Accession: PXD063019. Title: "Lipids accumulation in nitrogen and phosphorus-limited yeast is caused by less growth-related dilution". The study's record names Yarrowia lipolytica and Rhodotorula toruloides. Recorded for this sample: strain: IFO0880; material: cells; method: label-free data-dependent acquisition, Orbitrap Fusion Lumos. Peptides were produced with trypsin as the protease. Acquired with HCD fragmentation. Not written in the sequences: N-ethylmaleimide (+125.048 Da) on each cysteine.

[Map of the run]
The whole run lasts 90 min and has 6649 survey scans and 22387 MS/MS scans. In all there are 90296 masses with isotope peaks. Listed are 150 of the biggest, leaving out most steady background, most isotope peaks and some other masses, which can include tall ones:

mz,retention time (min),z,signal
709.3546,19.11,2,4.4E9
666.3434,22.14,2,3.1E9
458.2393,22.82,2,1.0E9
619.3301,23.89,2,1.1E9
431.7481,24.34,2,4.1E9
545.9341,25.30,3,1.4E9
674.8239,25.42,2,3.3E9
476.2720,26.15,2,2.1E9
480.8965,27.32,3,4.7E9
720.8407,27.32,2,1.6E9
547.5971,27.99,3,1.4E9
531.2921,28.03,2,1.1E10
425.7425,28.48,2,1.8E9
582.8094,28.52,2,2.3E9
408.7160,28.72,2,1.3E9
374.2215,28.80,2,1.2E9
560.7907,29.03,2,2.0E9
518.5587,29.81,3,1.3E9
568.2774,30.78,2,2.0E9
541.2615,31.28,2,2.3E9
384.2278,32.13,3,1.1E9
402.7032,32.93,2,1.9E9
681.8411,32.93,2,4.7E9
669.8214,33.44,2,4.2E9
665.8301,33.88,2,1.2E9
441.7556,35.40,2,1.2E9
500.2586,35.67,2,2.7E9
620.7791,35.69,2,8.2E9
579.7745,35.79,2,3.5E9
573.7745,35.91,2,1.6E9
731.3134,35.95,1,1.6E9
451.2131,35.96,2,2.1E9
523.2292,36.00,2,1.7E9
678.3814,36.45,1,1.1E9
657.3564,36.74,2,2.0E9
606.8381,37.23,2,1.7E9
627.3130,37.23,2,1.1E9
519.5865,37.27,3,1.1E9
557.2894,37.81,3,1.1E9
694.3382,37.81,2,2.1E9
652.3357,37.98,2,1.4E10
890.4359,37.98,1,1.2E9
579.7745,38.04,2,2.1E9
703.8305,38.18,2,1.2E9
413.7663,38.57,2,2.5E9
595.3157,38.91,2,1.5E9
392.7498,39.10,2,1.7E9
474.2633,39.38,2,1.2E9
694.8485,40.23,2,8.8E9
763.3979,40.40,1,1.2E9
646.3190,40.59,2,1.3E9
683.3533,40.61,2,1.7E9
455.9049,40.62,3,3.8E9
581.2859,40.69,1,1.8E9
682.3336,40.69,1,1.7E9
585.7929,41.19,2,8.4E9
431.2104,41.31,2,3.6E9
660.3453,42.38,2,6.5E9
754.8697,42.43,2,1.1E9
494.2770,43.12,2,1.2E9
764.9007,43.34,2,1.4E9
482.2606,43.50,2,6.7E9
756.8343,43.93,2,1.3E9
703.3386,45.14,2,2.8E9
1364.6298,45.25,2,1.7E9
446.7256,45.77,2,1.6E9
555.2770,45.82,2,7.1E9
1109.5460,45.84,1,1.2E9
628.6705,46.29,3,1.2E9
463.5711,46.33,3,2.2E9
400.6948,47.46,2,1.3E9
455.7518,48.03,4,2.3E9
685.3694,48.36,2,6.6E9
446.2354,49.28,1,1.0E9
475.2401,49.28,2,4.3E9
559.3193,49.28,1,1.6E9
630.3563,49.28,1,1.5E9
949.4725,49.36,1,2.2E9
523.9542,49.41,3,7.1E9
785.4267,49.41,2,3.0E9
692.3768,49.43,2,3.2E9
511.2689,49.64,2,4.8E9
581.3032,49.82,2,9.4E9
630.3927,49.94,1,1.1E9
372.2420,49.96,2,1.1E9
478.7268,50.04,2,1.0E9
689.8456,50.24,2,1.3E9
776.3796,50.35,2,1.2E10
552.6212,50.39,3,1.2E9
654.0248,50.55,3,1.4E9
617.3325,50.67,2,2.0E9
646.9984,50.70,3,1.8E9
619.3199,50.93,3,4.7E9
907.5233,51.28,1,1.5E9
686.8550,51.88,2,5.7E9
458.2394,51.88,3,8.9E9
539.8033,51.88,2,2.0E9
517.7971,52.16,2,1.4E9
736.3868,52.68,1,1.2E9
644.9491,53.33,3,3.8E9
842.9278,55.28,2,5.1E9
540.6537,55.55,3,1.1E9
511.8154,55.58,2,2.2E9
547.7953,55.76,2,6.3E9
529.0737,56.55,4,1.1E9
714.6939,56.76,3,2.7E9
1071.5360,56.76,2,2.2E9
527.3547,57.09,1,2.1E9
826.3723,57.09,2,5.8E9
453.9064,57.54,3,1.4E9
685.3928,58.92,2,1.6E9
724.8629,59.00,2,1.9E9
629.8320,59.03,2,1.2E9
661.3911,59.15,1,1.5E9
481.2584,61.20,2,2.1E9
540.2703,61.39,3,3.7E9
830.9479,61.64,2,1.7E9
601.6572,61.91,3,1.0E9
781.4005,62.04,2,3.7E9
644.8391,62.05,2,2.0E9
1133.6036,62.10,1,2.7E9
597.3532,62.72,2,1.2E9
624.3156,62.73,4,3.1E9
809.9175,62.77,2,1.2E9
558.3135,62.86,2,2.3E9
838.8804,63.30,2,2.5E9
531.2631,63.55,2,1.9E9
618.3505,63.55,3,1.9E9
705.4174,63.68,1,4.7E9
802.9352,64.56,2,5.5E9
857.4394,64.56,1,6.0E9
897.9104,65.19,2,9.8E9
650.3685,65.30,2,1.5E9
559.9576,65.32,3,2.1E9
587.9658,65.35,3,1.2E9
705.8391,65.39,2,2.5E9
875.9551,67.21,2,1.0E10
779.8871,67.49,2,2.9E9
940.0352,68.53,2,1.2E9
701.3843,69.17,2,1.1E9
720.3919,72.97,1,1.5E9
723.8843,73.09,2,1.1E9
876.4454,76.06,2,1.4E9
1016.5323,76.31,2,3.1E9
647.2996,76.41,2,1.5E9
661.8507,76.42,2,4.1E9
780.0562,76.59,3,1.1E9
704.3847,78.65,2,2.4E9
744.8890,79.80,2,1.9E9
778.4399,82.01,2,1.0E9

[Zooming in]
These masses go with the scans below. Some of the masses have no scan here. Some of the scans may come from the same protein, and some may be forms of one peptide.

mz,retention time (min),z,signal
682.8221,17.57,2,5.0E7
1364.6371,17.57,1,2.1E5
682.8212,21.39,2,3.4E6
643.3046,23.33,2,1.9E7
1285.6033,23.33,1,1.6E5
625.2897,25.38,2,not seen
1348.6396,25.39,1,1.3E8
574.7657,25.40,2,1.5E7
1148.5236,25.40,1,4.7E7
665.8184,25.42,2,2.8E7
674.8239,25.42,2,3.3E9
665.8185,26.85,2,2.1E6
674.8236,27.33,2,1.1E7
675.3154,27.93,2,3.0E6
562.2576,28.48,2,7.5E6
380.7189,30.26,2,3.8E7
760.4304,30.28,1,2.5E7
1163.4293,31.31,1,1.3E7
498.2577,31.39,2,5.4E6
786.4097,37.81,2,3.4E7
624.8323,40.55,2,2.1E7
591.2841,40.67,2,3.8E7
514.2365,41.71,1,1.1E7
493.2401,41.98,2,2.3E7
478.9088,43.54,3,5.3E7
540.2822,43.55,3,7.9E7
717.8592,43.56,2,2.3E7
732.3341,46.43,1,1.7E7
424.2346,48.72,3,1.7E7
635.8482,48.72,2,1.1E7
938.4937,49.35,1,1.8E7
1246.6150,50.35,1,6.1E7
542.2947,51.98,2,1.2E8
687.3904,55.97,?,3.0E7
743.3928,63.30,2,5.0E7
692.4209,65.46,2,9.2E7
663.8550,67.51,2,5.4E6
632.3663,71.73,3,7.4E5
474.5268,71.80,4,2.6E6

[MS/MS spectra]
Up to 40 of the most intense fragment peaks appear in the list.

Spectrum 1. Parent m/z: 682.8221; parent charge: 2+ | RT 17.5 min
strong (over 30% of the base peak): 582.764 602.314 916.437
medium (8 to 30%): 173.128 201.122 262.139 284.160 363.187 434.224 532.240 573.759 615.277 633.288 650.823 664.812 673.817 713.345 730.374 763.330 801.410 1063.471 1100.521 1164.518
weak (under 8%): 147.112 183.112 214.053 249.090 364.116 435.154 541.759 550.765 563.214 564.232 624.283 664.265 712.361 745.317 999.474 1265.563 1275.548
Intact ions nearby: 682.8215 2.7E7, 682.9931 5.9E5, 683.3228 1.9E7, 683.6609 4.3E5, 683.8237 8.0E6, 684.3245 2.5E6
What each peak is:
147.112 y1
262.139 y2
363.187 y3
434.224 y4
602.314 y6
730.374 y7
801.410 y8
916.437 y9
1063.471 y10
532.240 y10^2
1164.518 y11
582.764 y11^2
1265.563 y12
633.288 y12^2
201.122 b2
564.232 b5
763.330 b7
712.361 y7-18
713.345 y7-17
999.474 y10-64
1100.521 y11-64
550.765 y11-64^2
573.759 y11-18^2
624.283 y12-18^2
183.112 b2-18
284.160 b3-18
745.317 b7-18
173.128 a2
650.823 p-64^2
673.817 p-18^2
249.090 int. TM(+15.99)
364.116 int. TM(+15.99)D
435.154 int. TM(+15.99)DA
Peptide call: VTTM(+15.99)DAQPAATDK
Posterior probability: 99%
Protein: Nuclear transport factor 2 (FGENESH: predicted gene_7.145, A0A061B070)

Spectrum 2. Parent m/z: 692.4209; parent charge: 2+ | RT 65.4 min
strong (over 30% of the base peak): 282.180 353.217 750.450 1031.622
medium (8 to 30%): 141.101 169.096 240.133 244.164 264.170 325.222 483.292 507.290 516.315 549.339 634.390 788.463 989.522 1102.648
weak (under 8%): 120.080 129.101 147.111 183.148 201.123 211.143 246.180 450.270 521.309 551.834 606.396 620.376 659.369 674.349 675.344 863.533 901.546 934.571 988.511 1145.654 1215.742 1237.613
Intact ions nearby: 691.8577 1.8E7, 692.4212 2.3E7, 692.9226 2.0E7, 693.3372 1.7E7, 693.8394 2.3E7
What each peak is:
147.111 y1
244.164 y2
483.292 y5
750.450 y8
863.533 y9
934.571 y10
1031.622 y11
516.315 y11^2
551.834 y12^2
1215.742 y13
169.096 b2
282.180 b3
353.217 b4
450.270 b5
521.309 b6
634.390 b7
901.546 b10
129.101 y1-18
264.170 b3-18
141.101 a2
325.222 a4
606.396 a7
183.148 int. PL-28
211.143 int. PL
240.133 int. APA
507.290 int. PAVPAA
549.339 int. PAIPAV
Peptide call: APLAPAIPAVPAAPK
Posterior probability: 99%
Protein: P-loop containing nucleoside triphosphate hydrolase protein (AAT19DRAFT_15801, A0A2T0A4V6)

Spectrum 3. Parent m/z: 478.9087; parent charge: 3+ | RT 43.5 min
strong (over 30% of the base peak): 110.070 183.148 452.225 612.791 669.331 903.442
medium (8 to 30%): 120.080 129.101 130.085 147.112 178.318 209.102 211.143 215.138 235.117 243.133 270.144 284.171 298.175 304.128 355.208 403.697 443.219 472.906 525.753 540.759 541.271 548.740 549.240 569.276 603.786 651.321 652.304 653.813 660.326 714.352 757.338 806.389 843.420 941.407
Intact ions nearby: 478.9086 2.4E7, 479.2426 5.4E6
What each peak is:
147.112 y1
284.171 y2
355.208 y3
541.271 y5
669.331 y6
806.389 y7
403.697 y7^2
903.442 y8
452.225 y8^2
525.753 y9^2
569.276 y10^2
612.791 y11^2
211.143 b2
298.175 b3
540.759 b10^2
129.101 y1-18
130.085 y1-17
651.321 y6-18
652.304 y6-17
443.219 y8-18^2
603.786 y11-18^2
660.326 y12-18^2
183.148 a2
472.906 p-18^3
209.102 int. AH
235.117 int. PH
549.240 int. PHQAD
110.070 imm(H)
120.080 imm(F)
Peptide call: PLSSFPHQADAHK
Posterior probability: 99%
Protein: BY PROTMAP: gi|472586161|gb|EMS23689.1| transcription regulator PAB1642 [Rhodosporidium toruloides NP11] gi|647397753|emb|CDR40989.1| RHTO0S05e10440g1_1 [Rhodosporidium toruloides] (FGENESH: predicted gene_12.294, A0A0K3CMT9)

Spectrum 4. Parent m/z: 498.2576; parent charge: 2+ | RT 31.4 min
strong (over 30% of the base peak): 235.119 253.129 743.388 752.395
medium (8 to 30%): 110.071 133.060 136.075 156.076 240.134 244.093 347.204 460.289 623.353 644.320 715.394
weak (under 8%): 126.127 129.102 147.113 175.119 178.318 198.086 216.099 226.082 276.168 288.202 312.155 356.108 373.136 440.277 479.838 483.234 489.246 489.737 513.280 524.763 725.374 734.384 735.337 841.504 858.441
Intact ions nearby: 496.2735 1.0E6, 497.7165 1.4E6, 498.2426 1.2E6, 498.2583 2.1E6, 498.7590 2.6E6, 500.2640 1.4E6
What each peak is:
156.076 y1
253.129 y2
483.234 y4
725.374 y6
513.280 b4
644.320 b5
743.388 b6
235.119 y2-18
715.394 a6
489.246 p-18^2
110.071 imm(H)
Peptide call: NRLEMVPH
Posterior probability: 98%
Protein: P-loop containing nucleoside triphosphate hydrolase protein (AAT19DRAFT_15801, A0A2T0A4V6)

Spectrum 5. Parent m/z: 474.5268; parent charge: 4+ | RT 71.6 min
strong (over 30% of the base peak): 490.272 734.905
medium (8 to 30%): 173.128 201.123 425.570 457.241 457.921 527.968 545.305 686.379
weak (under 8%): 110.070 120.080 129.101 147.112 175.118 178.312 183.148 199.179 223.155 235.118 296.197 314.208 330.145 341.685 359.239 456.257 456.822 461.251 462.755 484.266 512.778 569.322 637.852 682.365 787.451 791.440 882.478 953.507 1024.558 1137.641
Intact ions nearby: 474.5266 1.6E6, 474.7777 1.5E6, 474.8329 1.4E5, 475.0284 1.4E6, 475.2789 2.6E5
What each peak is:
175.118 y1
359.239 y3
545.305 y5
682.365 y6
341.685 y6^2
882.478 y8
953.507 y9
1024.558 y10
512.778 y10^2
1137.641 y11
569.322 y11^2
637.852 y12^2
425.570 y12^3
686.379 y13^2
457.921 y13^3
734.905 y14^2
490.272 y14^3
791.440 y15^2
527.968 y15^3
201.123 b2
314.208 b3
456.257 y4-18
457.241 y4-17
296.197 b3-18
173.128 a2
235.118 int. PH
110.070 imm(H)
Peptide call: LSLLPPHIAASIHADALR
Posterior probability: 99%
Protein: Conserved oligomeric Golgi complex subunit 6 (AAT19DRAFT_10846, A0A2S9ZY36)

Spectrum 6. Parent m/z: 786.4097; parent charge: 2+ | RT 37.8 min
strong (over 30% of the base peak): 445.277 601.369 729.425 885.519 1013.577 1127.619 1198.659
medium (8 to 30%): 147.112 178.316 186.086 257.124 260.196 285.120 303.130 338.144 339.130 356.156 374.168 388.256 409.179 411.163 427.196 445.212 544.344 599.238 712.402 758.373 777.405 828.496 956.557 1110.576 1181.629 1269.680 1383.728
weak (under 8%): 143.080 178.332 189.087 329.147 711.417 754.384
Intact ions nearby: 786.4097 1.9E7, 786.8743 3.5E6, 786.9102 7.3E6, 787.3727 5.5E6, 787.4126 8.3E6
What each peak is:
147.112 y1
260.196 y2
388.256 y4
445.277 y5
544.344 y6
601.369 y7
729.425 y8
828.496 y9
885.519 y10
956.557 y11
1013.577 y12
1127.619 y13
1198.659 y14
1269.680 y15
1383.728 y17
189.087 b2
303.130 b4
374.168 b5
445.212 b6
712.402 y8-17
1110.576 y13-17
1181.629 y14-17
285.120 b4-18
356.156 b5-18
427.196 b6-18
599.238 b8-17
777.405 p-18^2
143.080 int. AA
186.086 int. AN
257.124 int. AAN
Peptide call: STGGAANGAGVQGVGGALK
Posterior probability: 99%
Protein: Conserved oligomeric Golgi complex subunit 6 (AAT19DRAFT_10846, A0A2S9ZY36)

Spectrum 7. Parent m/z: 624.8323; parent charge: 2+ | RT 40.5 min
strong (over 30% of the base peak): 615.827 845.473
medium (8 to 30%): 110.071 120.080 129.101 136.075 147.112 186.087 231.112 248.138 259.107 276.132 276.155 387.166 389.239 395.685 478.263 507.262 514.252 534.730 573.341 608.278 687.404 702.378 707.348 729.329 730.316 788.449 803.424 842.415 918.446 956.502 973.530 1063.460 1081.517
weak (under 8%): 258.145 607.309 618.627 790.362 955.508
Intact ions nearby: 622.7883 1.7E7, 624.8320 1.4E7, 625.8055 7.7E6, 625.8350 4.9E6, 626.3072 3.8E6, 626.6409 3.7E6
What each peak is:
147.112 y1
276.155 y2
389.239 y3
687.404 y6
788.449 y7
845.473 y8
973.530 y9
276.132 b2
129.101 y1-18
258.145 y2-18
478.263 y9-18^2
259.107 b2-17
387.166 b3-17
729.329 b7-18
730.316 b7-17
842.415 b8-18
248.138 a2
615.827 p-18^2
186.087 int. QG
120.080 imm(F)
Peptide call: QFQGTNAIIEK
Posterior probability: 99%
Protein: Nuclear transport factor 2 (FGENESH: predicted gene_7.145, A0A061B070)

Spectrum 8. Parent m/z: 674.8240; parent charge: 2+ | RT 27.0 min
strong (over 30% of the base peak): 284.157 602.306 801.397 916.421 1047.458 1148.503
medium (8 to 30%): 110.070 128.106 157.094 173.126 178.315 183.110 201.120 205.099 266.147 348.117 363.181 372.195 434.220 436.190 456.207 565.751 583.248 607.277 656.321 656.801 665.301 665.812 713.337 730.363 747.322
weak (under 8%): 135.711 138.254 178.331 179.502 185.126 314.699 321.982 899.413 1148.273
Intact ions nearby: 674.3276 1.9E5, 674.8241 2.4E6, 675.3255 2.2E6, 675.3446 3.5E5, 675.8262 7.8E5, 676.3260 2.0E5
Relative to scan 1, this peptide measures about 16.00 Da lighter. Recurring here: that scan's b2, y3, y4, y6, y7, y8 and y9. Shifted by that mass: that scan's b7 to 747.322, y10 to 1047.458, y11 to 1148.503.
What each peak is:
363.181 y3
434.220 y4
602.306 y6
730.363 y7
801.397 y8
916.421 y9
1047.458 y10
1148.503 y11
201.120 b2
747.322 b7
713.337 y7-17
565.751 y11-18^2
183.110 b2-18
284.157 b3-18
173.126 a2
665.812 p-18^2
348.117 int. TMD
Peptide call: VTTMDAQPAATDK
Posterior probability: 99%
Protein: Nuclear transport factor 2 (FGENESH: predicted gene_7.145, A0A061B070)

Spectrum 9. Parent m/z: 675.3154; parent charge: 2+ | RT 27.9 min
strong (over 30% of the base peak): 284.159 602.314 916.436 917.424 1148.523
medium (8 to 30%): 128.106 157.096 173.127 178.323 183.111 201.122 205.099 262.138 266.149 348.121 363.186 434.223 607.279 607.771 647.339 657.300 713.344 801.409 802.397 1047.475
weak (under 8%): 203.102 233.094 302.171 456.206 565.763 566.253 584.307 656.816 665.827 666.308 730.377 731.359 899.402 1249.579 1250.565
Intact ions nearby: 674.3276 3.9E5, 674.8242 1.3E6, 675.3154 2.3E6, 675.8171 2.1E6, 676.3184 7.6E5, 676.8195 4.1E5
What each peak is:
262.138 y2
363.186 y3
434.223 y4
602.314 y6
730.377 y7
801.409 y8
916.436 y9
1047.475 y10
1148.523 y11
1249.579 y12
201.122 b2
302.171 b3
584.307 y6-18
713.344 y7-17
899.402 y9-17
565.763 y11-18^2
566.253 y11-17^2
183.111 b2-18
284.159 b3-18
173.127 a2
666.308 p-17^2
203.102 int. TT
205.099 int. TM-28
233.094 int. TM
348.121 int. TMD
456.206 int. PAATD
Peptide call: VTTMDAQPAATDK selected as M+1
Posterior probability: 85%
Protein: Nuclear transport factor 2 (FGENESH: predicted gene_7.145, A0A061B070)

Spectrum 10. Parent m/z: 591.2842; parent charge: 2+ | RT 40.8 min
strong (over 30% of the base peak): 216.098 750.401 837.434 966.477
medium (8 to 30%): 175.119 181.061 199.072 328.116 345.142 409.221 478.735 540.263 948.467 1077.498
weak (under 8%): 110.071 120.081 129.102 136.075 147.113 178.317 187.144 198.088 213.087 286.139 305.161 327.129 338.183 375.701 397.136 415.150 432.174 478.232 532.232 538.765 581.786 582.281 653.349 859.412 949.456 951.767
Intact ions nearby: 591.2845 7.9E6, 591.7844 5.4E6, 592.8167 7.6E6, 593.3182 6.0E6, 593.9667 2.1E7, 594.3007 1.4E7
What each peak is:
175.119 y1
338.183 y2
409.221 y3
540.263 y4
653.349 y5
750.401 y6
375.701 y6^2
837.434 y7
966.477 y8
216.098 b2
345.142 b3
432.174 b4
948.467 y8-18
949.456 y8-17
1077.498 y9-17
538.765 y9-18^2
198.088 b2-18
199.072 b2-17
327.129 b3-18
328.116 b3-17
415.150 b4-17
582.281 p-18^2
136.075 imm(Y)
Peptide call: SQESPIMAYR
Posterior probability: 99%
Protein: Conserved oligomeric Golgi complex subunit 6 (AAT19DRAFT_10846, A0A2S9ZY36)

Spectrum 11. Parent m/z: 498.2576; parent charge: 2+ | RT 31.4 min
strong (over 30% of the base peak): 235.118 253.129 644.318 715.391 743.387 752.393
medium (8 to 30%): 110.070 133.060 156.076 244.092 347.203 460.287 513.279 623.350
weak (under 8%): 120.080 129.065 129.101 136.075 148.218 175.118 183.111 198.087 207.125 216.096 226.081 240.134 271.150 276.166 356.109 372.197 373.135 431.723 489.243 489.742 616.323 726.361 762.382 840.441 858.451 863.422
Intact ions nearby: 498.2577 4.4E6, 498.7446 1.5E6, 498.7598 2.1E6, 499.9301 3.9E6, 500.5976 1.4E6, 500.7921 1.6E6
Same precursor as scan 4 and at about the same time. Shared peaks include scan 4's b4, b5, b6, y1 and y2.
What each peak is:
156.076 y1
253.129 y2
271.150 b2
513.279 b4
644.318 b5
743.387 b6
372.197 b6^2
840.441 b7
235.118 y2-18
726.361 b6-17
616.323 a5
715.391 a6
489.742 p-17^2
110.070 imm(H)
Peptide call: NRLEMVPH
Posterior probability: 98%
Protein: P-loop containing nucleoside triphosphate hydrolase protein (AAT19DRAFT_15801, A0A2T0A4V6)

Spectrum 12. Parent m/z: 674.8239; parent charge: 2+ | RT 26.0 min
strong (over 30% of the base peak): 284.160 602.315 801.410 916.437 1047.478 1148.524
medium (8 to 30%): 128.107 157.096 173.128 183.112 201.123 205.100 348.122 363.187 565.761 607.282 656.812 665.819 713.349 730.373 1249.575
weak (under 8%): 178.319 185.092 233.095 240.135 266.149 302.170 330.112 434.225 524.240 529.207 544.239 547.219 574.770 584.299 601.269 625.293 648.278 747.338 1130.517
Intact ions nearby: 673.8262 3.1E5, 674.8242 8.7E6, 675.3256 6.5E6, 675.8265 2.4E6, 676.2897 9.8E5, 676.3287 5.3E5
Same precursor as scan 8. Shared peaks include that scan's y3, y4, y6, y7, y8, y9, y10 and y11.
What each peak is:
363.187 y3
434.225 y4
602.315 y6
730.373 y7
801.410 y8
916.437 y9
1047.478 y10
524.240 y10^2
1148.524 y11
574.770 y11^2
1249.575 y12
625.293 y12^2
201.123 b2
302.170 b3
747.338 b7
584.299 y6-18
713.349 y7-17
1130.517 y11-18
565.761 y11-18^2
183.112 b2-18
284.160 b3-18
601.269 b6-18
173.128 a2
665.819 p-18^2
205.100 int. TM-28
233.095 int. TM
240.135 int. PAA
330.112 int. TMD-18
348.122 int. TMD
Peptide call: VTTMDAQPAATDK
Posterior probability: 99%
Protein: Nuclear transport factor 2 (FGENESH: predicted gene_7.145, A0A061B070)

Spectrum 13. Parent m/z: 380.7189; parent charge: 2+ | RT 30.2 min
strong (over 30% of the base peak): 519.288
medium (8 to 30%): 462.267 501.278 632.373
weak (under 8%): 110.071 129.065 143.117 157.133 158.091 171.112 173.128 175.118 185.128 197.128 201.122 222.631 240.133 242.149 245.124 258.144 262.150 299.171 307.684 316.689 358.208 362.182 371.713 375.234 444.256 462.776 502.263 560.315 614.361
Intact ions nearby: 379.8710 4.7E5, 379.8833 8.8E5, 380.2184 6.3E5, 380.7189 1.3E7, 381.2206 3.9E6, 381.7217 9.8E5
What each peak is:
175.118 y1
262.150 y2
375.234 y3
462.267 y4
519.288 y5
632.373 y6
316.689 y6^2
129.065 b2
242.149 b3
299.171 b4
158.091 y1-17
245.124 y2-17
358.208 y3-17
444.256 y4-18
222.631 y4-18^2
501.278 y5-18
502.263 y5-17
614.361 y6-18
307.684 y6-18^2
371.713 p-18^2
143.117 int. LG-28
157.133 int. AL-28
171.112 int. LG
173.128 int. SL-28
185.128 int. AL
201.122 int. SL
240.133 int. LGS-18
258.144 int. LGS
Peptide call: GALGSLSR
Posterior probability: 99%
Protein: BY PROTMAP: gi|472586161|gb|EMS23689.1| transcription regulator PAB1642 [Rhodosporidium toruloides NP11] gi|647397753|emb|CDR40989.1| RHTO0S05e10440g1_1 [Rhodosporidium toruloides] (FGENESH: predicted gene_12.294, A0A0K3CMT9)

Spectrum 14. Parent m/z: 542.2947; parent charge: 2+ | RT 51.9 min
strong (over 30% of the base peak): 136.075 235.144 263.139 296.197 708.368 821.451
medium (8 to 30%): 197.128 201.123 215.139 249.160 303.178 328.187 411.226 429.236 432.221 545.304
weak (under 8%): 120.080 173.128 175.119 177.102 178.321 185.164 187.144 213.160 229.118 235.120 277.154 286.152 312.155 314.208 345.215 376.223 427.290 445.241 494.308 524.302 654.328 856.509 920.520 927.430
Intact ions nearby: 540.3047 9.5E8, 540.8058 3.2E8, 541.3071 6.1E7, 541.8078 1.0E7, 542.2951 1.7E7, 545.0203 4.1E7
What each peak is:
175.119 y1
303.178 y2
432.221 y3
545.304 y4
708.368 y5
821.451 y6
411.226 y6^2
920.520 y7
263.139 b2
376.223 b3
286.152 y2-17
235.144 a2
185.164 int. VL-28
213.160 int. VL
249.160 int. LY-28
277.154 int. LY
136.075 imm(Y)
Peptide call: YVLYLEQR
Posterior probability: 99%
Protein: BY PROTMAP: gi|472586161|gb|EMS23689.1| transcription regulator PAB1642 [Rhodosporidium toruloides NP11] gi|647397753|emb|CDR40989.1| RHTO0S05e10440g1_1 [Rhodosporidium toruloides] (FGENESH: predicted gene_12.294, A0A0K3CMT9)

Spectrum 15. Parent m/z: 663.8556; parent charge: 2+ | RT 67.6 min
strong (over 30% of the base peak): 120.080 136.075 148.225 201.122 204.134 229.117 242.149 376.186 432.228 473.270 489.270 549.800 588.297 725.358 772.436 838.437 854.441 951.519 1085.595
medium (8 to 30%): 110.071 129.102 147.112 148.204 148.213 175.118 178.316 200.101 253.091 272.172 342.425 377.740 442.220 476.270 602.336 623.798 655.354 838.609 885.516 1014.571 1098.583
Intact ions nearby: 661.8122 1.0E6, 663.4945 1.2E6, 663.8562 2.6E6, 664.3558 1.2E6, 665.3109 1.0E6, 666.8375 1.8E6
What each peak is:
147.112 y1
204.134 y2
473.270 y5
588.297 y6
725.358 y7
838.437 y8
951.519 y9
476.270 y9^2
1098.583 y10
549.800 y10^2
229.117 b2
376.186 b3
489.270 b4
854.441 b7
129.102 y1-18
201.122 a2
253.091 int. HD
110.071 imm(H)
120.080 imm(F)
Peptide call: DLFLLHDPTAGK
Posterior probability: 99%
Protein: FGENESH: predicted gene_17.15 protein (FGENESH: predicted gene_17.15, A0A0K3CVH3)

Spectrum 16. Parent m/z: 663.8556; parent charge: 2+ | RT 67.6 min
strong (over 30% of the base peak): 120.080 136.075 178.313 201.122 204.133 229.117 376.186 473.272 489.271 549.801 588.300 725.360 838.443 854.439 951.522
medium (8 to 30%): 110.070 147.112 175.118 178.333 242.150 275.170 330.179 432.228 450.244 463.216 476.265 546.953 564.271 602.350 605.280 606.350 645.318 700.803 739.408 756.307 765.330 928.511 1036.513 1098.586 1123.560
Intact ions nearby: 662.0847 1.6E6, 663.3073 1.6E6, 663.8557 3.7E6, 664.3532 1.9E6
Same precursor as scan 15 and at about the same time. The peaks in common include that scan's y5, y6, y7, y8, y9, y9^2, y10 and y10^2.
What each peak is:
147.112 y1
204.133 y2
275.170 y3
473.272 y5
588.300 y6
725.360 y7
838.443 y8
951.522 y9
476.265 y9^2
1098.586 y10
549.801 y10^2
606.350 y11^2
229.117 b2
376.186 b3
489.271 b4
602.350 b5
739.408 b6
854.439 b7
1123.560 b10
201.122 a2
110.070 imm(H)
120.080 imm(F)
Peptide call: DLFLLHDPTAGK
Posterior probability: 99%
Protein: FGENESH: predicted gene_17.15 protein (FGENESH: predicted gene_17.15, A0A0K3CVH3)

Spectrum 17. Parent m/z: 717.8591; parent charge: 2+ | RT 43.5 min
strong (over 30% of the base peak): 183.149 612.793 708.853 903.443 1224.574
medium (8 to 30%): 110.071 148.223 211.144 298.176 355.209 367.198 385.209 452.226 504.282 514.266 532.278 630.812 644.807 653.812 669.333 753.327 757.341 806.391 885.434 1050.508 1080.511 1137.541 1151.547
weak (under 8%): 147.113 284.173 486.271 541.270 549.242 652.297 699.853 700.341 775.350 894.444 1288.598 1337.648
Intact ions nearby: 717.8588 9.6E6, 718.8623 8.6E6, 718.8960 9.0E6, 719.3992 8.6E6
Same neutral mass as scan 3, in a different charge state and at about the same time. The peaks in common include scan 3's y2, y3, y5, y6, y7, y8, y8^2 and y11^2.
What each peak is:
147.113 y1
284.173 y2
355.209 y3
541.270 y5
669.333 y6
806.391 y7
903.443 y8
452.226 y8^2
1050.508 y9
1137.541 y10
1224.574 y11
612.793 y11^2
1337.648 y12
211.144 b2
298.176 b3
385.209 b4
532.278 b5
894.444 b8
1080.511 b10
1151.547 b11
1288.598 b12
644.807 b12^2
885.434 y8-18
367.198 b4-18
514.266 b5-18
183.149 a2
504.282 a5
708.853 p-18^2
549.242 int. PHQAD
110.071 imm(H)
Peptide call: PLSSFPHQADAHK
Posterior probability: 99%
Protein: BY PROTMAP: gi|472586161|gb|EMS23689.1| transcription regulator PAB1642 [Rhodosporidium toruloides NP11] gi|647397753|emb|CDR40989.1| RHTO0S05e10440g1_1 [Rhodosporidium toruloides] (FGENESH: predicted gene_12.294, A0A0K3CMT9)

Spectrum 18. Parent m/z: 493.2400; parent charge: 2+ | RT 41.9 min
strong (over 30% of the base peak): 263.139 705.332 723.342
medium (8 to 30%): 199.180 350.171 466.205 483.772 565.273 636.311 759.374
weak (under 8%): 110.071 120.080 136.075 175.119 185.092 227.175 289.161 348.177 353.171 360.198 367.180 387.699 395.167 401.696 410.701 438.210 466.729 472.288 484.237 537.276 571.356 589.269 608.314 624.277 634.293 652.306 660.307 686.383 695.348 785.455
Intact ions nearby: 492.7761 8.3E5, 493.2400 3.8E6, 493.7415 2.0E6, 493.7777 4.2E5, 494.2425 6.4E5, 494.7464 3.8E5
What each peak is:
263.139 y2
350.171 y3
395.167 b4
466.205 b5
565.273 b6
636.311 b7
723.342 b8
410.701 b9^2
705.332 b8-18
353.171 b8-18^2
401.696 b9-18^2
438.210 a5
537.276 a6
608.314 a7
695.348 a8
484.237 p-18^2
185.092 int. SP
110.071 imm(H)
120.080 imm(F)
Peptide call: GAEHAVASPF
Posterior probability: 99%
Protein: FGENESH: predicted gene_17.15 protein (FGENESH: predicted gene_17.15, A0A0K3CVH3)

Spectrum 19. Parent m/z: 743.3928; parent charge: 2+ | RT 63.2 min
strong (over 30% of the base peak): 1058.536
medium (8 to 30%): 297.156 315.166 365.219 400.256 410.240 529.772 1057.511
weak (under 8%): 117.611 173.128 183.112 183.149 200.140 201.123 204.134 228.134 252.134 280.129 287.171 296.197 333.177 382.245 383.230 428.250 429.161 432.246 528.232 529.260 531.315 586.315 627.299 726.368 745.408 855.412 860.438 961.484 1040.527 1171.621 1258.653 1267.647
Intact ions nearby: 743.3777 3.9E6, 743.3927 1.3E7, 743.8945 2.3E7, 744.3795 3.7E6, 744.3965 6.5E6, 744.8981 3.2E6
What each peak is:
204.134 y2
333.177 y3
432.246 y4
531.315 y5
745.408 y7
860.438 y8
961.484 y9
1058.536 y10
529.772 y10^2
1171.621 y11
586.315 y11^2
1258.653 y12
228.134 b3
315.166 b4
428.250 b5
1040.527 y10-18
297.156 b4-18
410.240 b5-18
200.140 a3
287.171 a4
400.256 a5
173.128 int. SL-28
183.112 int. SL-18
201.123 int. SL
429.161 int. PTDD
528.232 int. PTDDV
627.299 int. PTDDVV
Peptide call: AGVSLPTDDVVVEGK
Posterior probability: 85%

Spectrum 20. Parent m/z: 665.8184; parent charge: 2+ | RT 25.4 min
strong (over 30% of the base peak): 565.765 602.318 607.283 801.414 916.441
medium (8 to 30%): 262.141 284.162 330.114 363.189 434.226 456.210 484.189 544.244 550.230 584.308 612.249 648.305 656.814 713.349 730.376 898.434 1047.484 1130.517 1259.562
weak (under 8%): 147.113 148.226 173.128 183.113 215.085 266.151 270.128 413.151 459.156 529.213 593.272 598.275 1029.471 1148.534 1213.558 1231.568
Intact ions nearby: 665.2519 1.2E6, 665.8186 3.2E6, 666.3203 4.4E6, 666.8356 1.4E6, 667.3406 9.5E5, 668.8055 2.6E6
Relative to scan 12, the neutral mass is about 18.01 Da lighter. The peaks in common include scan 12's y3, y4, y6, y7, y8, y9 and y10. Shifted by that mass, divided by the ion's charge: that scan's b3 to 284.162, y11 to 1130.517, y11^2 to 565.765, y12 to 1231.568.
What each peak is:
147.113 y1
262.141 y2
363.189 y3
434.226 y4
602.318 y6
730.376 y7
801.414 y8
916.441 y9
1047.484 y10
1130.517 y11
565.765 y11^2
1231.568 y12
284.162 b3
584.308 y6-18
713.349 y7-17
898.434 y9-18
1029.471 y10-18
1213.558 y12-18
607.283 y12-18^2
183.113 b2-18
266.151 b3-18
173.128 a2
656.814 p-18^2
215.085 int. T(-18.01)M
330.114 int. T(-18.01)MD
456.210 int. PAATD
Peptide call: VTT(-18.01)MDAQPAATDK
Posterior probability: 55%
Could also be: VT(-18.01)TMDAQPAATDK [30%]
Positional isomers that this scan does not fully resolve.
Protein: Nuclear transport factor 2 (FGENESH: predicted gene_7.145, A0A061B070)

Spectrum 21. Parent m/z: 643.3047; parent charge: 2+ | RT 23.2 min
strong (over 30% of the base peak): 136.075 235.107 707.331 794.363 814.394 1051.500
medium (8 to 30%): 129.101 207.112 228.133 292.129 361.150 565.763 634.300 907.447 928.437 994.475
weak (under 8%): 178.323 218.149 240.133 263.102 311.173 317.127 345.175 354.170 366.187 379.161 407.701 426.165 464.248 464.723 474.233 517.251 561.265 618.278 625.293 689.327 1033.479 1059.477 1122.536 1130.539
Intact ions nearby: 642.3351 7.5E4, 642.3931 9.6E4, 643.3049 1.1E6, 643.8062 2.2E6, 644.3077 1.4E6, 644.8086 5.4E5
What each peak is:
707.331 y7
354.170 y7^2
794.363 y8
907.447 y9
994.475 y10
1051.500 y11
1122.536 y12
235.107 b2
292.129 b3
379.161 b4
689.327 y7-18
517.251 y11-18^2
361.150 b4-18
474.233 b5-18
561.265 b6-18
207.112 a2
634.300 p-18^2
345.175 int. GSLS
136.075 imm(Y)
Peptide call: YAGSLSPSSSSSR
Posterior probability: 99%
Protein: BY PROTMAP: gi|472586161|gb|EMS23689.1| transcription regulator PAB1642 [Rhodosporidium toruloides NP11] gi|647397753|emb|CDR40989.1| RHTO0S05e10440g1_1 [Rhodosporidium toruloides] (FGENESH: predicted gene_12.294, A0A0K3CMT9)

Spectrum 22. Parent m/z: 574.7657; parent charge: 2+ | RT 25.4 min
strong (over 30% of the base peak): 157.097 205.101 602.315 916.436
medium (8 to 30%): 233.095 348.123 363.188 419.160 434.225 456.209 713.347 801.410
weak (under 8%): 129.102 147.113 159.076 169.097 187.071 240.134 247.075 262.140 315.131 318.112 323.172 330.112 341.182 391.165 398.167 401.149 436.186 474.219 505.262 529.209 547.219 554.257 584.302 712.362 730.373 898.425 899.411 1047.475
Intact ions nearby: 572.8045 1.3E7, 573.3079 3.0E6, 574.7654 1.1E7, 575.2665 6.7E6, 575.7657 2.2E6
Compared with scan 12, the neutral mass is about 200.12 Da lighter. The two peak together, so the shorter may have broken off the longer in the ion source. Recurring here: scan 12's y3, y4, y6, y7, y8, y9 and y10. Moved by the same mass: that scan's b7 to 547.219 (b5 here).
What each peak is:
147.113 y1
262.140 y2
363.188 y3
434.225 y4
505.262 y5
602.315 y6
730.373 y7
801.410 y8
916.436 y9
1047.475 y10
233.095 b2
348.123 b3
419.160 b4
547.219 b5
129.102 y1-18
584.302 y6-18
712.362 y7-18
713.347 y7-17
898.425 y9-18
899.411 y9-17
330.112 b3-18
401.149 b4-18
529.209 b5-18
205.101 a2
391.165 a4
159.076 int. DA-28
169.097 int. PA
187.071 int. DA
240.134 int. PAA
247.075 int. MD
315.131 int. DAQ
318.112 int. MDA
341.182 int. PAAT
456.209 int. PAATD
Peptide call: TMDAQPAATDK
Posterior probability: 99%
Protein: Nuclear transport factor 2 (FGENESH: predicted gene_7.145, A0A061B070)

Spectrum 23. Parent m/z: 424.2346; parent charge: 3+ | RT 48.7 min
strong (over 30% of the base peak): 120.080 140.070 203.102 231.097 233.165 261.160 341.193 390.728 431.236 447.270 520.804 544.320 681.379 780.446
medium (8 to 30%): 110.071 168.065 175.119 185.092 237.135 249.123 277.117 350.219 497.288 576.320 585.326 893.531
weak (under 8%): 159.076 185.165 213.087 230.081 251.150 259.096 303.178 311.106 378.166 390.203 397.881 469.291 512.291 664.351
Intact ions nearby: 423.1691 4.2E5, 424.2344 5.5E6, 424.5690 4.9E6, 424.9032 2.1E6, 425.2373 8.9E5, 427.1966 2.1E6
What each peak is:
175.119 y1
303.178 y2
431.236 y3
544.320 y4
681.379 y5
341.193 y5^2
780.446 y6
390.728 y6^2
893.531 y7
447.270 y7^2
520.804 y8^2
585.326 y9^2
231.097 b2
378.166 b3
664.351 y5-17
512.291 y8-17^2
576.320 y9-18^2
213.087 b2-18
203.102 a2
233.165 int. FL-28
237.135 int. VH
249.123 int. EF-28
251.150 int. HL
261.160 int. FL
277.117 int. EF
350.219 int. LVH
390.203 int. EFL
497.288 int. FLVH
110.071 imm(H)
120.080 imm(F)
Peptide call: TEFLVHLQQR
Posterior probability: 99%
Protein: P-loop containing nucleoside triphosphate hydrolase protein (AAT19DRAFT_15801, A0A2T0A4V6)

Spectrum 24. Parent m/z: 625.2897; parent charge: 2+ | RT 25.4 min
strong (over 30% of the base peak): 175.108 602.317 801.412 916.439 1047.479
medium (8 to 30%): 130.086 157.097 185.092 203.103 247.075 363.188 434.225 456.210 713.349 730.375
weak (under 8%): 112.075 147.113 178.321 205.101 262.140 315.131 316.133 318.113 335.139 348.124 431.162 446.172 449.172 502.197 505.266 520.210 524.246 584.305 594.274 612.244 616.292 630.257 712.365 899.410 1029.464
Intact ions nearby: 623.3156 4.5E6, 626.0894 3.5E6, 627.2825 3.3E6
Relative to scan 12, this peptide measures about 99.07 Da lighter. The peaks in common include scan 12's y3, y4, y6, y7, y8, y9, y10 and y10^2. Shifted by that mass: that scan's b3 to 203.103 (b2 here).
What each peak is:
147.113 y1
262.140 y2
363.188 y3
434.225 y4
505.266 y5
602.317 y6
730.375 y7
801.412 y8
916.439 y9
1047.479 y10
524.246 y10^2
203.103 b2
449.172 b4
520.210 b5
130.086 y1-17
584.305 y6-18
712.365 y7-18
713.349 y7-17
899.410 y9-17
1029.464 y10-18
185.092 b2-18
316.133 b3-18
431.162 b4-18
502.197 b5-18
630.257 b6-18
175.108 a2
616.292 p-18^2
247.075 int. MD
315.131 int. DAQ
318.113 int. MDA
348.124 int. TMD
446.172 int. MDAQ
456.210 int. PAATD
Peptide call: TTMDAQPAATDK
Posterior probability: 99%
Protein: Nuclear transport factor 2 (FGENESH: predicted gene_7.145, A0A061B070)

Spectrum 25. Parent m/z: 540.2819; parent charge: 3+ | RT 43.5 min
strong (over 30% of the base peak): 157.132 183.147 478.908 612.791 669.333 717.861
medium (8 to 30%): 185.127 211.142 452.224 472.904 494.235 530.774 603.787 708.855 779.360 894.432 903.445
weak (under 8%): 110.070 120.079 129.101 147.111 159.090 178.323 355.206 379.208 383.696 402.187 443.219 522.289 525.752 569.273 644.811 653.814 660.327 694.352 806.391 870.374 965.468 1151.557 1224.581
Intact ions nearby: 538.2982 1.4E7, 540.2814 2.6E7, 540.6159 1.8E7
Against scan 3, this peptide measures about 184.12 Da heavier. The two peak together, so the shorter may have broken off the longer in the ion source. The peaks in common include that scan's y3, y6, y7, y8, y8^2, y9^2, y10^2 and y11^2.
What each peak is:
147.111 y1
355.206 y3
669.333 y6
806.391 y7
903.445 y8
452.224 y8^2
525.752 y9^2
569.273 y10^2
1224.581 y11
612.791 y11^2
717.861 y13^2
478.908 y13^3
185.127 b2
129.101 y1-18
443.219 y8-18^2
603.787 y11-18^2
660.327 y12-18^2
708.855 y13-18^2
530.774 b10-18^2
157.132 a2
183.147 int. LP-28
211.142 int. LP
110.070 imm(H)
120.079 imm(F)
Peptide call: ALPLSSFPHQADAHK
Posterior probability: 99%
Protein: BY PROTMAP: gi|472586161|gb|EMS23689.1| transcription regulator PAB1642 [Rhodosporidium toruloides NP11] gi|647397753|emb|CDR40989.1| RHTO0S05e10440g1_1 [Rhodosporidium toruloides] (FGENESH: predicted gene_12.294, A0A0K3CMT9)

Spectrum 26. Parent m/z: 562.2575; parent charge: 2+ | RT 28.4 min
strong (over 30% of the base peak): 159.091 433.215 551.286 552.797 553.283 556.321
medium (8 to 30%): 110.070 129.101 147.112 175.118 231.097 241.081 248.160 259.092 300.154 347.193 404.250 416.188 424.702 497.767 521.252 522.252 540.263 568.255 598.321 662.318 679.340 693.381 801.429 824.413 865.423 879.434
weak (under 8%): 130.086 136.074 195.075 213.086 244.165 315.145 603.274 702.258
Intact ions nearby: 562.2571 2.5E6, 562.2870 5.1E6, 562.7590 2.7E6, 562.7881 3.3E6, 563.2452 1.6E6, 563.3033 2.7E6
What each peak is:
147.112 y1
248.160 y2
404.250 y4
551.286 y5
679.340 y6
865.423 y7
433.215 y7^2
259.092 b2
129.101 y1-18
130.086 y1-17
662.318 y6-17
801.429 y7-64
424.702 y7-17^2
241.081 b2-18
702.258 b5-18
231.097 a2
315.145 int. WQ
159.091 imm(W)
Peptide call: EEWQM(+15.99)GVTK
Posterior probability: 99%
Protein: P-loop containing nucleoside triphosphate hydrolase protein (AAT19DRAFT_15801, A0A2T0A4V6)

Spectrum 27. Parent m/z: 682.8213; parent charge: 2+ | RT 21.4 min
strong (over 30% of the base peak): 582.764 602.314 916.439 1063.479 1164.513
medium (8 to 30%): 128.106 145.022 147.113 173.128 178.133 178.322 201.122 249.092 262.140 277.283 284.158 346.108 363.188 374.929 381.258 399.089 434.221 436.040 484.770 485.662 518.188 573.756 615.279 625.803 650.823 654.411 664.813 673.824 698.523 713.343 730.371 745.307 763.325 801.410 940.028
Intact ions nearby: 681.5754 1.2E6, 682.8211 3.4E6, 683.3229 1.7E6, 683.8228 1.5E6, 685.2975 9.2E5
Same precursor as scan 1, but 4 min later. The peaks in common include that scan's y4, y6, y7, y8, y9, y10, y11 and y11^2.
What each peak is:
147.113 y1
262.140 y2
363.188 y3
434.221 y4
602.314 y6
730.371 y7
801.410 y8
916.439 y9
1063.479 y10
1164.513 y11
582.764 y11^2
201.122 b2
763.325 b7
713.343 y7-17
573.756 y11-18^2
284.158 b3-18
173.128 a2
650.823 p-64^2
673.824 p-18^2
249.092 int. TM(+15.99)
Peptide call: VTTM(+15.99)DAQPAATDK
Posterior probability: 99%
Protein: Nuclear transport factor 2 (FGENESH: predicted gene_7.145, A0A061B070)

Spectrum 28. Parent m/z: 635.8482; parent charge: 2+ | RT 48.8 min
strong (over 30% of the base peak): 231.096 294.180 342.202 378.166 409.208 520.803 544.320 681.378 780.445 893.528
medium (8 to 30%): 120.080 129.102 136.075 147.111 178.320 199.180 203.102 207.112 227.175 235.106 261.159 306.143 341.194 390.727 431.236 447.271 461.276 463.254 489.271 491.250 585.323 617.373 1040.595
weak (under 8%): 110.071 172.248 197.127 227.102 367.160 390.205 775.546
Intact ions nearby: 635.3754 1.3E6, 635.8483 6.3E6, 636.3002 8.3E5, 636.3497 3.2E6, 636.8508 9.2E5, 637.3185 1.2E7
Same neutral mass as scan 23, in a different charge state and at about the same time. Recurring here: scan 23's y5, y5^2, y6, y6^2, y7, y7^2, y8^2 and y9^2.
What each peak is:
431.236 y3
544.320 y4
681.378 y5
341.194 y5^2
780.445 y6
390.727 y6^2
893.528 y7
447.271 y7^2
1040.595 y8
520.803 y8^2
585.323 y9^2
231.096 b2
378.166 b3
491.250 b4
203.102 a2
463.254 a4
261.159 int. FL
390.205 int. EFL
489.271 int. EFLV
110.071 imm(H)
120.080 imm(F)
Peptide call: TEFLVHLQQR
Posterior probability: 99%
Protein: P-loop containing nucleoside triphosphate hydrolase protein (AAT19DRAFT_15801, A0A2T0A4V6)

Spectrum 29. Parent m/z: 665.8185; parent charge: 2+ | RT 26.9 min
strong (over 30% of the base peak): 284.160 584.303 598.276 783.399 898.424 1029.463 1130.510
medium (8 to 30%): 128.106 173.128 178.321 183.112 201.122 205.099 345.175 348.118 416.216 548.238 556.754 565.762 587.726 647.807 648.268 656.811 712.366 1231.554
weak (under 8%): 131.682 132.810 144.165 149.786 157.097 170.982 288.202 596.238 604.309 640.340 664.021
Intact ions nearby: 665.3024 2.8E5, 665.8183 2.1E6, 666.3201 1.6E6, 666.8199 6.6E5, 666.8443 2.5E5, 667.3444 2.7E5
Relative to scan 12, the neutral mass is about 18.01 Da lighter. Shared peaks include that scan's b2. Moved by the same mass: scan 12's y3 to 345.175, y4 to 416.216, y6 to 584.303, y7 to 712.366, y8 to 783.399.
What each peak is:
345.175 y3
416.216 y4
584.303 y6
712.366 y7
783.399 y8
898.424 y9
1029.463 y10
1130.510 y11
565.762 y11^2
1231.554 y12
201.122 b2
548.238 b5
556.754 y11-18^2
183.112 b2-18
284.160 b3-18
173.128 a2
656.811 p-18^2
Peptide call: VTTMDAQPAAT(-18.01)DK
Posterior probability: 50%
Could also be: VTTMDAQPAATD(-18.01)K [40%]
Positional isomers that this scan does not fully resolve.
Protein: Nuclear transport factor 2 (FGENESH: predicted gene_7.145, A0A061B070)

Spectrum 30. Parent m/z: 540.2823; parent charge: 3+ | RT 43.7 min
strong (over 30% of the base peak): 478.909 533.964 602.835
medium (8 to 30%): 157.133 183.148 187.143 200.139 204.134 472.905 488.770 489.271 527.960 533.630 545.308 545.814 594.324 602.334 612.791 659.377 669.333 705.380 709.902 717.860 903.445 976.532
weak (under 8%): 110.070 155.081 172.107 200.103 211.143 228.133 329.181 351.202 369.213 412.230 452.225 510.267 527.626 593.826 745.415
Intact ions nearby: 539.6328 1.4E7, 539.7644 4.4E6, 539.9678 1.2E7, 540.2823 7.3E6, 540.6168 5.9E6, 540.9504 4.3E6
Same precursor as scan 25 and at about the same time. The peaks in common include scan 25's y6, y8, y8^2, y11^2, y13^2 and y13^3.
What each peak is:
669.333 y6
903.445 y8
452.225 y8^2
612.791 y11^2
717.860 y13^2
478.909 y13^3
157.133 a2
110.070 imm(H)
Peptide call: ALPLSSFPHQADAHK
Posterior probability: 70%
Protein: BY PROTMAP: gi|472586161|gb|EMS23689.1| transcription regulator PAB1642 [Rhodosporidium toruloides NP11] gi|647397753|emb|CDR40989.1| RHTO0S05e10440g1_1 [Rhodosporidium toruloides] (FGENESH: predicted gene_12.294, A0A0K3CMT9), if the peptide is right

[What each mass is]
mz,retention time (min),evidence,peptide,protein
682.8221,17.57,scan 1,VTTM(+15.99)DAQPAATDK,Nuclear transport factor 2 (A0A061B070)
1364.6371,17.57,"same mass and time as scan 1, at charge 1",VTTM(+15.99)DAQPAATDK,Nuclear transport factor 2 (A0A061B070)
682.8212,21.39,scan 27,VTTM(+15.99)DAQPAATDK,Nuclear transport factor 2 (A0A061B070)
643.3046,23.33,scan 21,YAGSLSPSSSSSR,BY PROTMAP: gi|472586161|gb|EMS23689.1| transcription regulator PAB1642 [Rhodosporidium toruloides NP11] gi|647397753|emb|CDR40989.1| RHTO0S05e10440g1_1 [Rhodosporidium toruloides] (A0A0K3CMT9)
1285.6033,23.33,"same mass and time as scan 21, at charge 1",YAGSLSPSSSSSR,BY PROTMAP: gi|472586161|gb|EMS23689.1| transcription regulator PAB1642 [Rhodosporidium toruloides NP11] gi|647397753|emb|CDR40989.1| RHTO0S05e10440g1_1 [Rhodosporidium toruloides] (A0A0K3CMT9)
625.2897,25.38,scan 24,TTMDAQPAATDK,Nuclear transport factor 2 (A0A061B070)
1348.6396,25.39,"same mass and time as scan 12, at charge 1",VTTMDAQPAATDK,Nuclear transport factor 2 (A0A061B070)
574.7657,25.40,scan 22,TMDAQPAATDK,Nuclear transport factor 2 (A0A061B070)
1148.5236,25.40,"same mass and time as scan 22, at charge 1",TMDAQPAATDK,Nuclear transport factor 2 (A0A061B070)
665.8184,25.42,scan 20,VTT(-18.01)MDAQPAATDK (site uncertain),Nuclear transport factor 2 (A0A061B070)
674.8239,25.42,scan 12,VTTMDAQPAATDK,Nuclear transport factor 2 (A0A061B070)
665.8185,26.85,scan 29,VTTMDAQPAAT(-18.01)DK (site uncertain),Nuclear transport factor 2 (A0A061B070)
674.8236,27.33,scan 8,VTTMDAQPAATDK,Nuclear transport factor 2 (A0A061B070)
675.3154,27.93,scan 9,VTTMDAQPAATDK selected as M+1,Nuclear transport factor 2 (A0A061B070)
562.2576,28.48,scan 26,EEWQM(+15.99)GVTK,P-loop containing nucleoside triphosphate hydrolase protein (A0A2T0A4V6)
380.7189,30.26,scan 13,GALGSLSR,BY PROTMAP: gi|472586161|gb|EMS23689.1| transcription regulator PAB1642 [Rhodosporidium toruloides NP11] gi|647397753|emb|CDR40989.1| RHTO0S05e10440g1_1 [Rhodosporidium toruloides] (A0A0K3CMT9)
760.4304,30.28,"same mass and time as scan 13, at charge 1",GALGSLSR,BY PROTMAP: gi|472586161|gb|EMS23689.1| transcription regulator PAB1642 [Rhodosporidium toruloides NP11] gi|647397753|emb|CDR40989.1| RHTO0S05e10440g1_1 [Rhodosporidium toruloides] (A0A0K3CMT9)
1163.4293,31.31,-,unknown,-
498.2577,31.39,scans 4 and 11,NRLEMVPH,P-loop containing nucleoside triphosphate hydrolase protein (A0A2T0A4V6)
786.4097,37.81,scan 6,STGGAANGAGVQGVGGALK,Conserved oligomeric Golgi complex subunit 6 (A0A2S9ZY36)
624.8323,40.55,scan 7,QFQGTNAIIEK,Nuclear transport factor 2 (A0A061B070)
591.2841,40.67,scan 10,SQESPIMAYR,Conserved oligomeric Golgi complex subunit 6 (A0A2S9ZY36)
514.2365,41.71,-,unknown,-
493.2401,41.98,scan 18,GAEHAVASPF,FGENESH: predicted gene_17.15 protein (A0A0K3CVH3)
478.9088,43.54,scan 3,PLSSFPHQADAHK,BY PROTMAP: gi|472586161|gb|EMS23689.1| transcription regulator PAB1642 [Rhodosporidium toruloides NP11] gi|647397753|emb|CDR40989.1| RHTO0S05e10440g1_1 [Rhodosporidium toruloides] (A0A0K3CMT9)
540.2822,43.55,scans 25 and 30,ALPLSSFPHQADAHK,BY PROTMAP: gi|472586161|gb|EMS23689.1| transcription regulator PAB1642 [Rhodosporidium toruloides NP11] gi|647397753|emb|CDR40989.1| RHTO0S05e10440g1_1 [Rhodosporidium toruloides] (A0A0K3CMT9)
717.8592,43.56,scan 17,PLSSFPHQADAHK,BY PROTMAP: gi|472586161|gb|EMS23689.1| transcription regulator PAB1642 [Rhodosporidium toruloides NP11] gi|647397753|emb|CDR40989.1| RHTO0S05e10440g1_1 [Rhodosporidium toruloides] (A0A0K3CMT9)
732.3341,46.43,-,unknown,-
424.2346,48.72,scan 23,TEFLVHLQQR,P-loop containing nucleoside triphosphate hydrolase protein (A0A2T0A4V6)
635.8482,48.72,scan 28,TEFLVHLQQR,P-loop containing nucleoside triphosphate hydrolase protein (A0A2T0A4V6)
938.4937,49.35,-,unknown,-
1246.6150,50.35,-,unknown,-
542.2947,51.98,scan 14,YVLYLEQR,BY PROTMAP: gi|472586161|gb|EMS23689.1| transcription regulator PAB1642 [Rhodosporidium toruloides NP11] gi|647397753|emb|CDR40989.1| RHTO0S05e10440g1_1 [Rhodosporidium toruloides] (A0A0K3CMT9)
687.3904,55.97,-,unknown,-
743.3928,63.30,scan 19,AGVSLPTDDVVVEGK,-
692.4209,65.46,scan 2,APLAPAIPAVPAAPK,P-loop containing nucleoside triphosphate hydrolase protein (A0A2T0A4V6)
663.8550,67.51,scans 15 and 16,DLFLLHDPTAGK,FGENESH: predicted gene_17.15 protein (A0A0K3CVH3)
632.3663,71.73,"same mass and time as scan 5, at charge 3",LSLLPPHIAASIHADALR,Conserved oligomeric Golgi complex subunit 6 (A0A2S9ZY36)
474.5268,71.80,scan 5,LSLLPPHIAASIHADALR,Conserved oligomeric Golgi complex subunit 6 (A0A2S9ZY36)

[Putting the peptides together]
- Scans 1, 7, 8, 9, 12, 20, 22, 24, 27 and 29: 4 peptides of Nuclear transport factor 2 (FGENESH: predicted gene_7.145, A0A061B070). These scans cover residues 42-52 and 65-77 of its 124 residues.
- Scans 2, 4, 11, 23, 26 and 28: 4 peptides of P-loop containing nucleoside triphosphate hydrolase protein (AAT19DRAFT_15801, A0A2T0A4V6). These scans cover residues 106-113, 700-708, 913-922 and 1154-1168 of its 1392 residues.
- Scans 3, 13, 14, 17, 21 and 25: 5 peptides of BY PROTMAP: gi|472586161|gb|EMS23689.1| transcription regulator PAB1642 [Rhodosporidium toruloides NP11] gi|647397753|emb|CDR40989.1| RHTO0S05e10440g1_1 [Rhodosporidium toruloides] (FGENESH: predicted gene_12.294, A0A0K3CMT9). These scans cover residues 58-72, 172-184, 239-246 and 258-265 of its 301 residues. Scan 30 may belong here too.
- Scans 5, 6 and 10: 3 peptides of Conserved oligomeric Golgi complex subunit 6 (AAT19DRAFT_10846, A0A2S9ZY36). These scans cover residues 74-92, 438-447 and 678-695 of its 736 residues.
- Scans 15, 16 and 18: 2 peptides of FGENESH: predicted gene_17.15 protein (FGENESH: predicted gene_17.15, A0A0K3CVH3). These scans cover residues 358-367 and 476-487 of its 676 residues.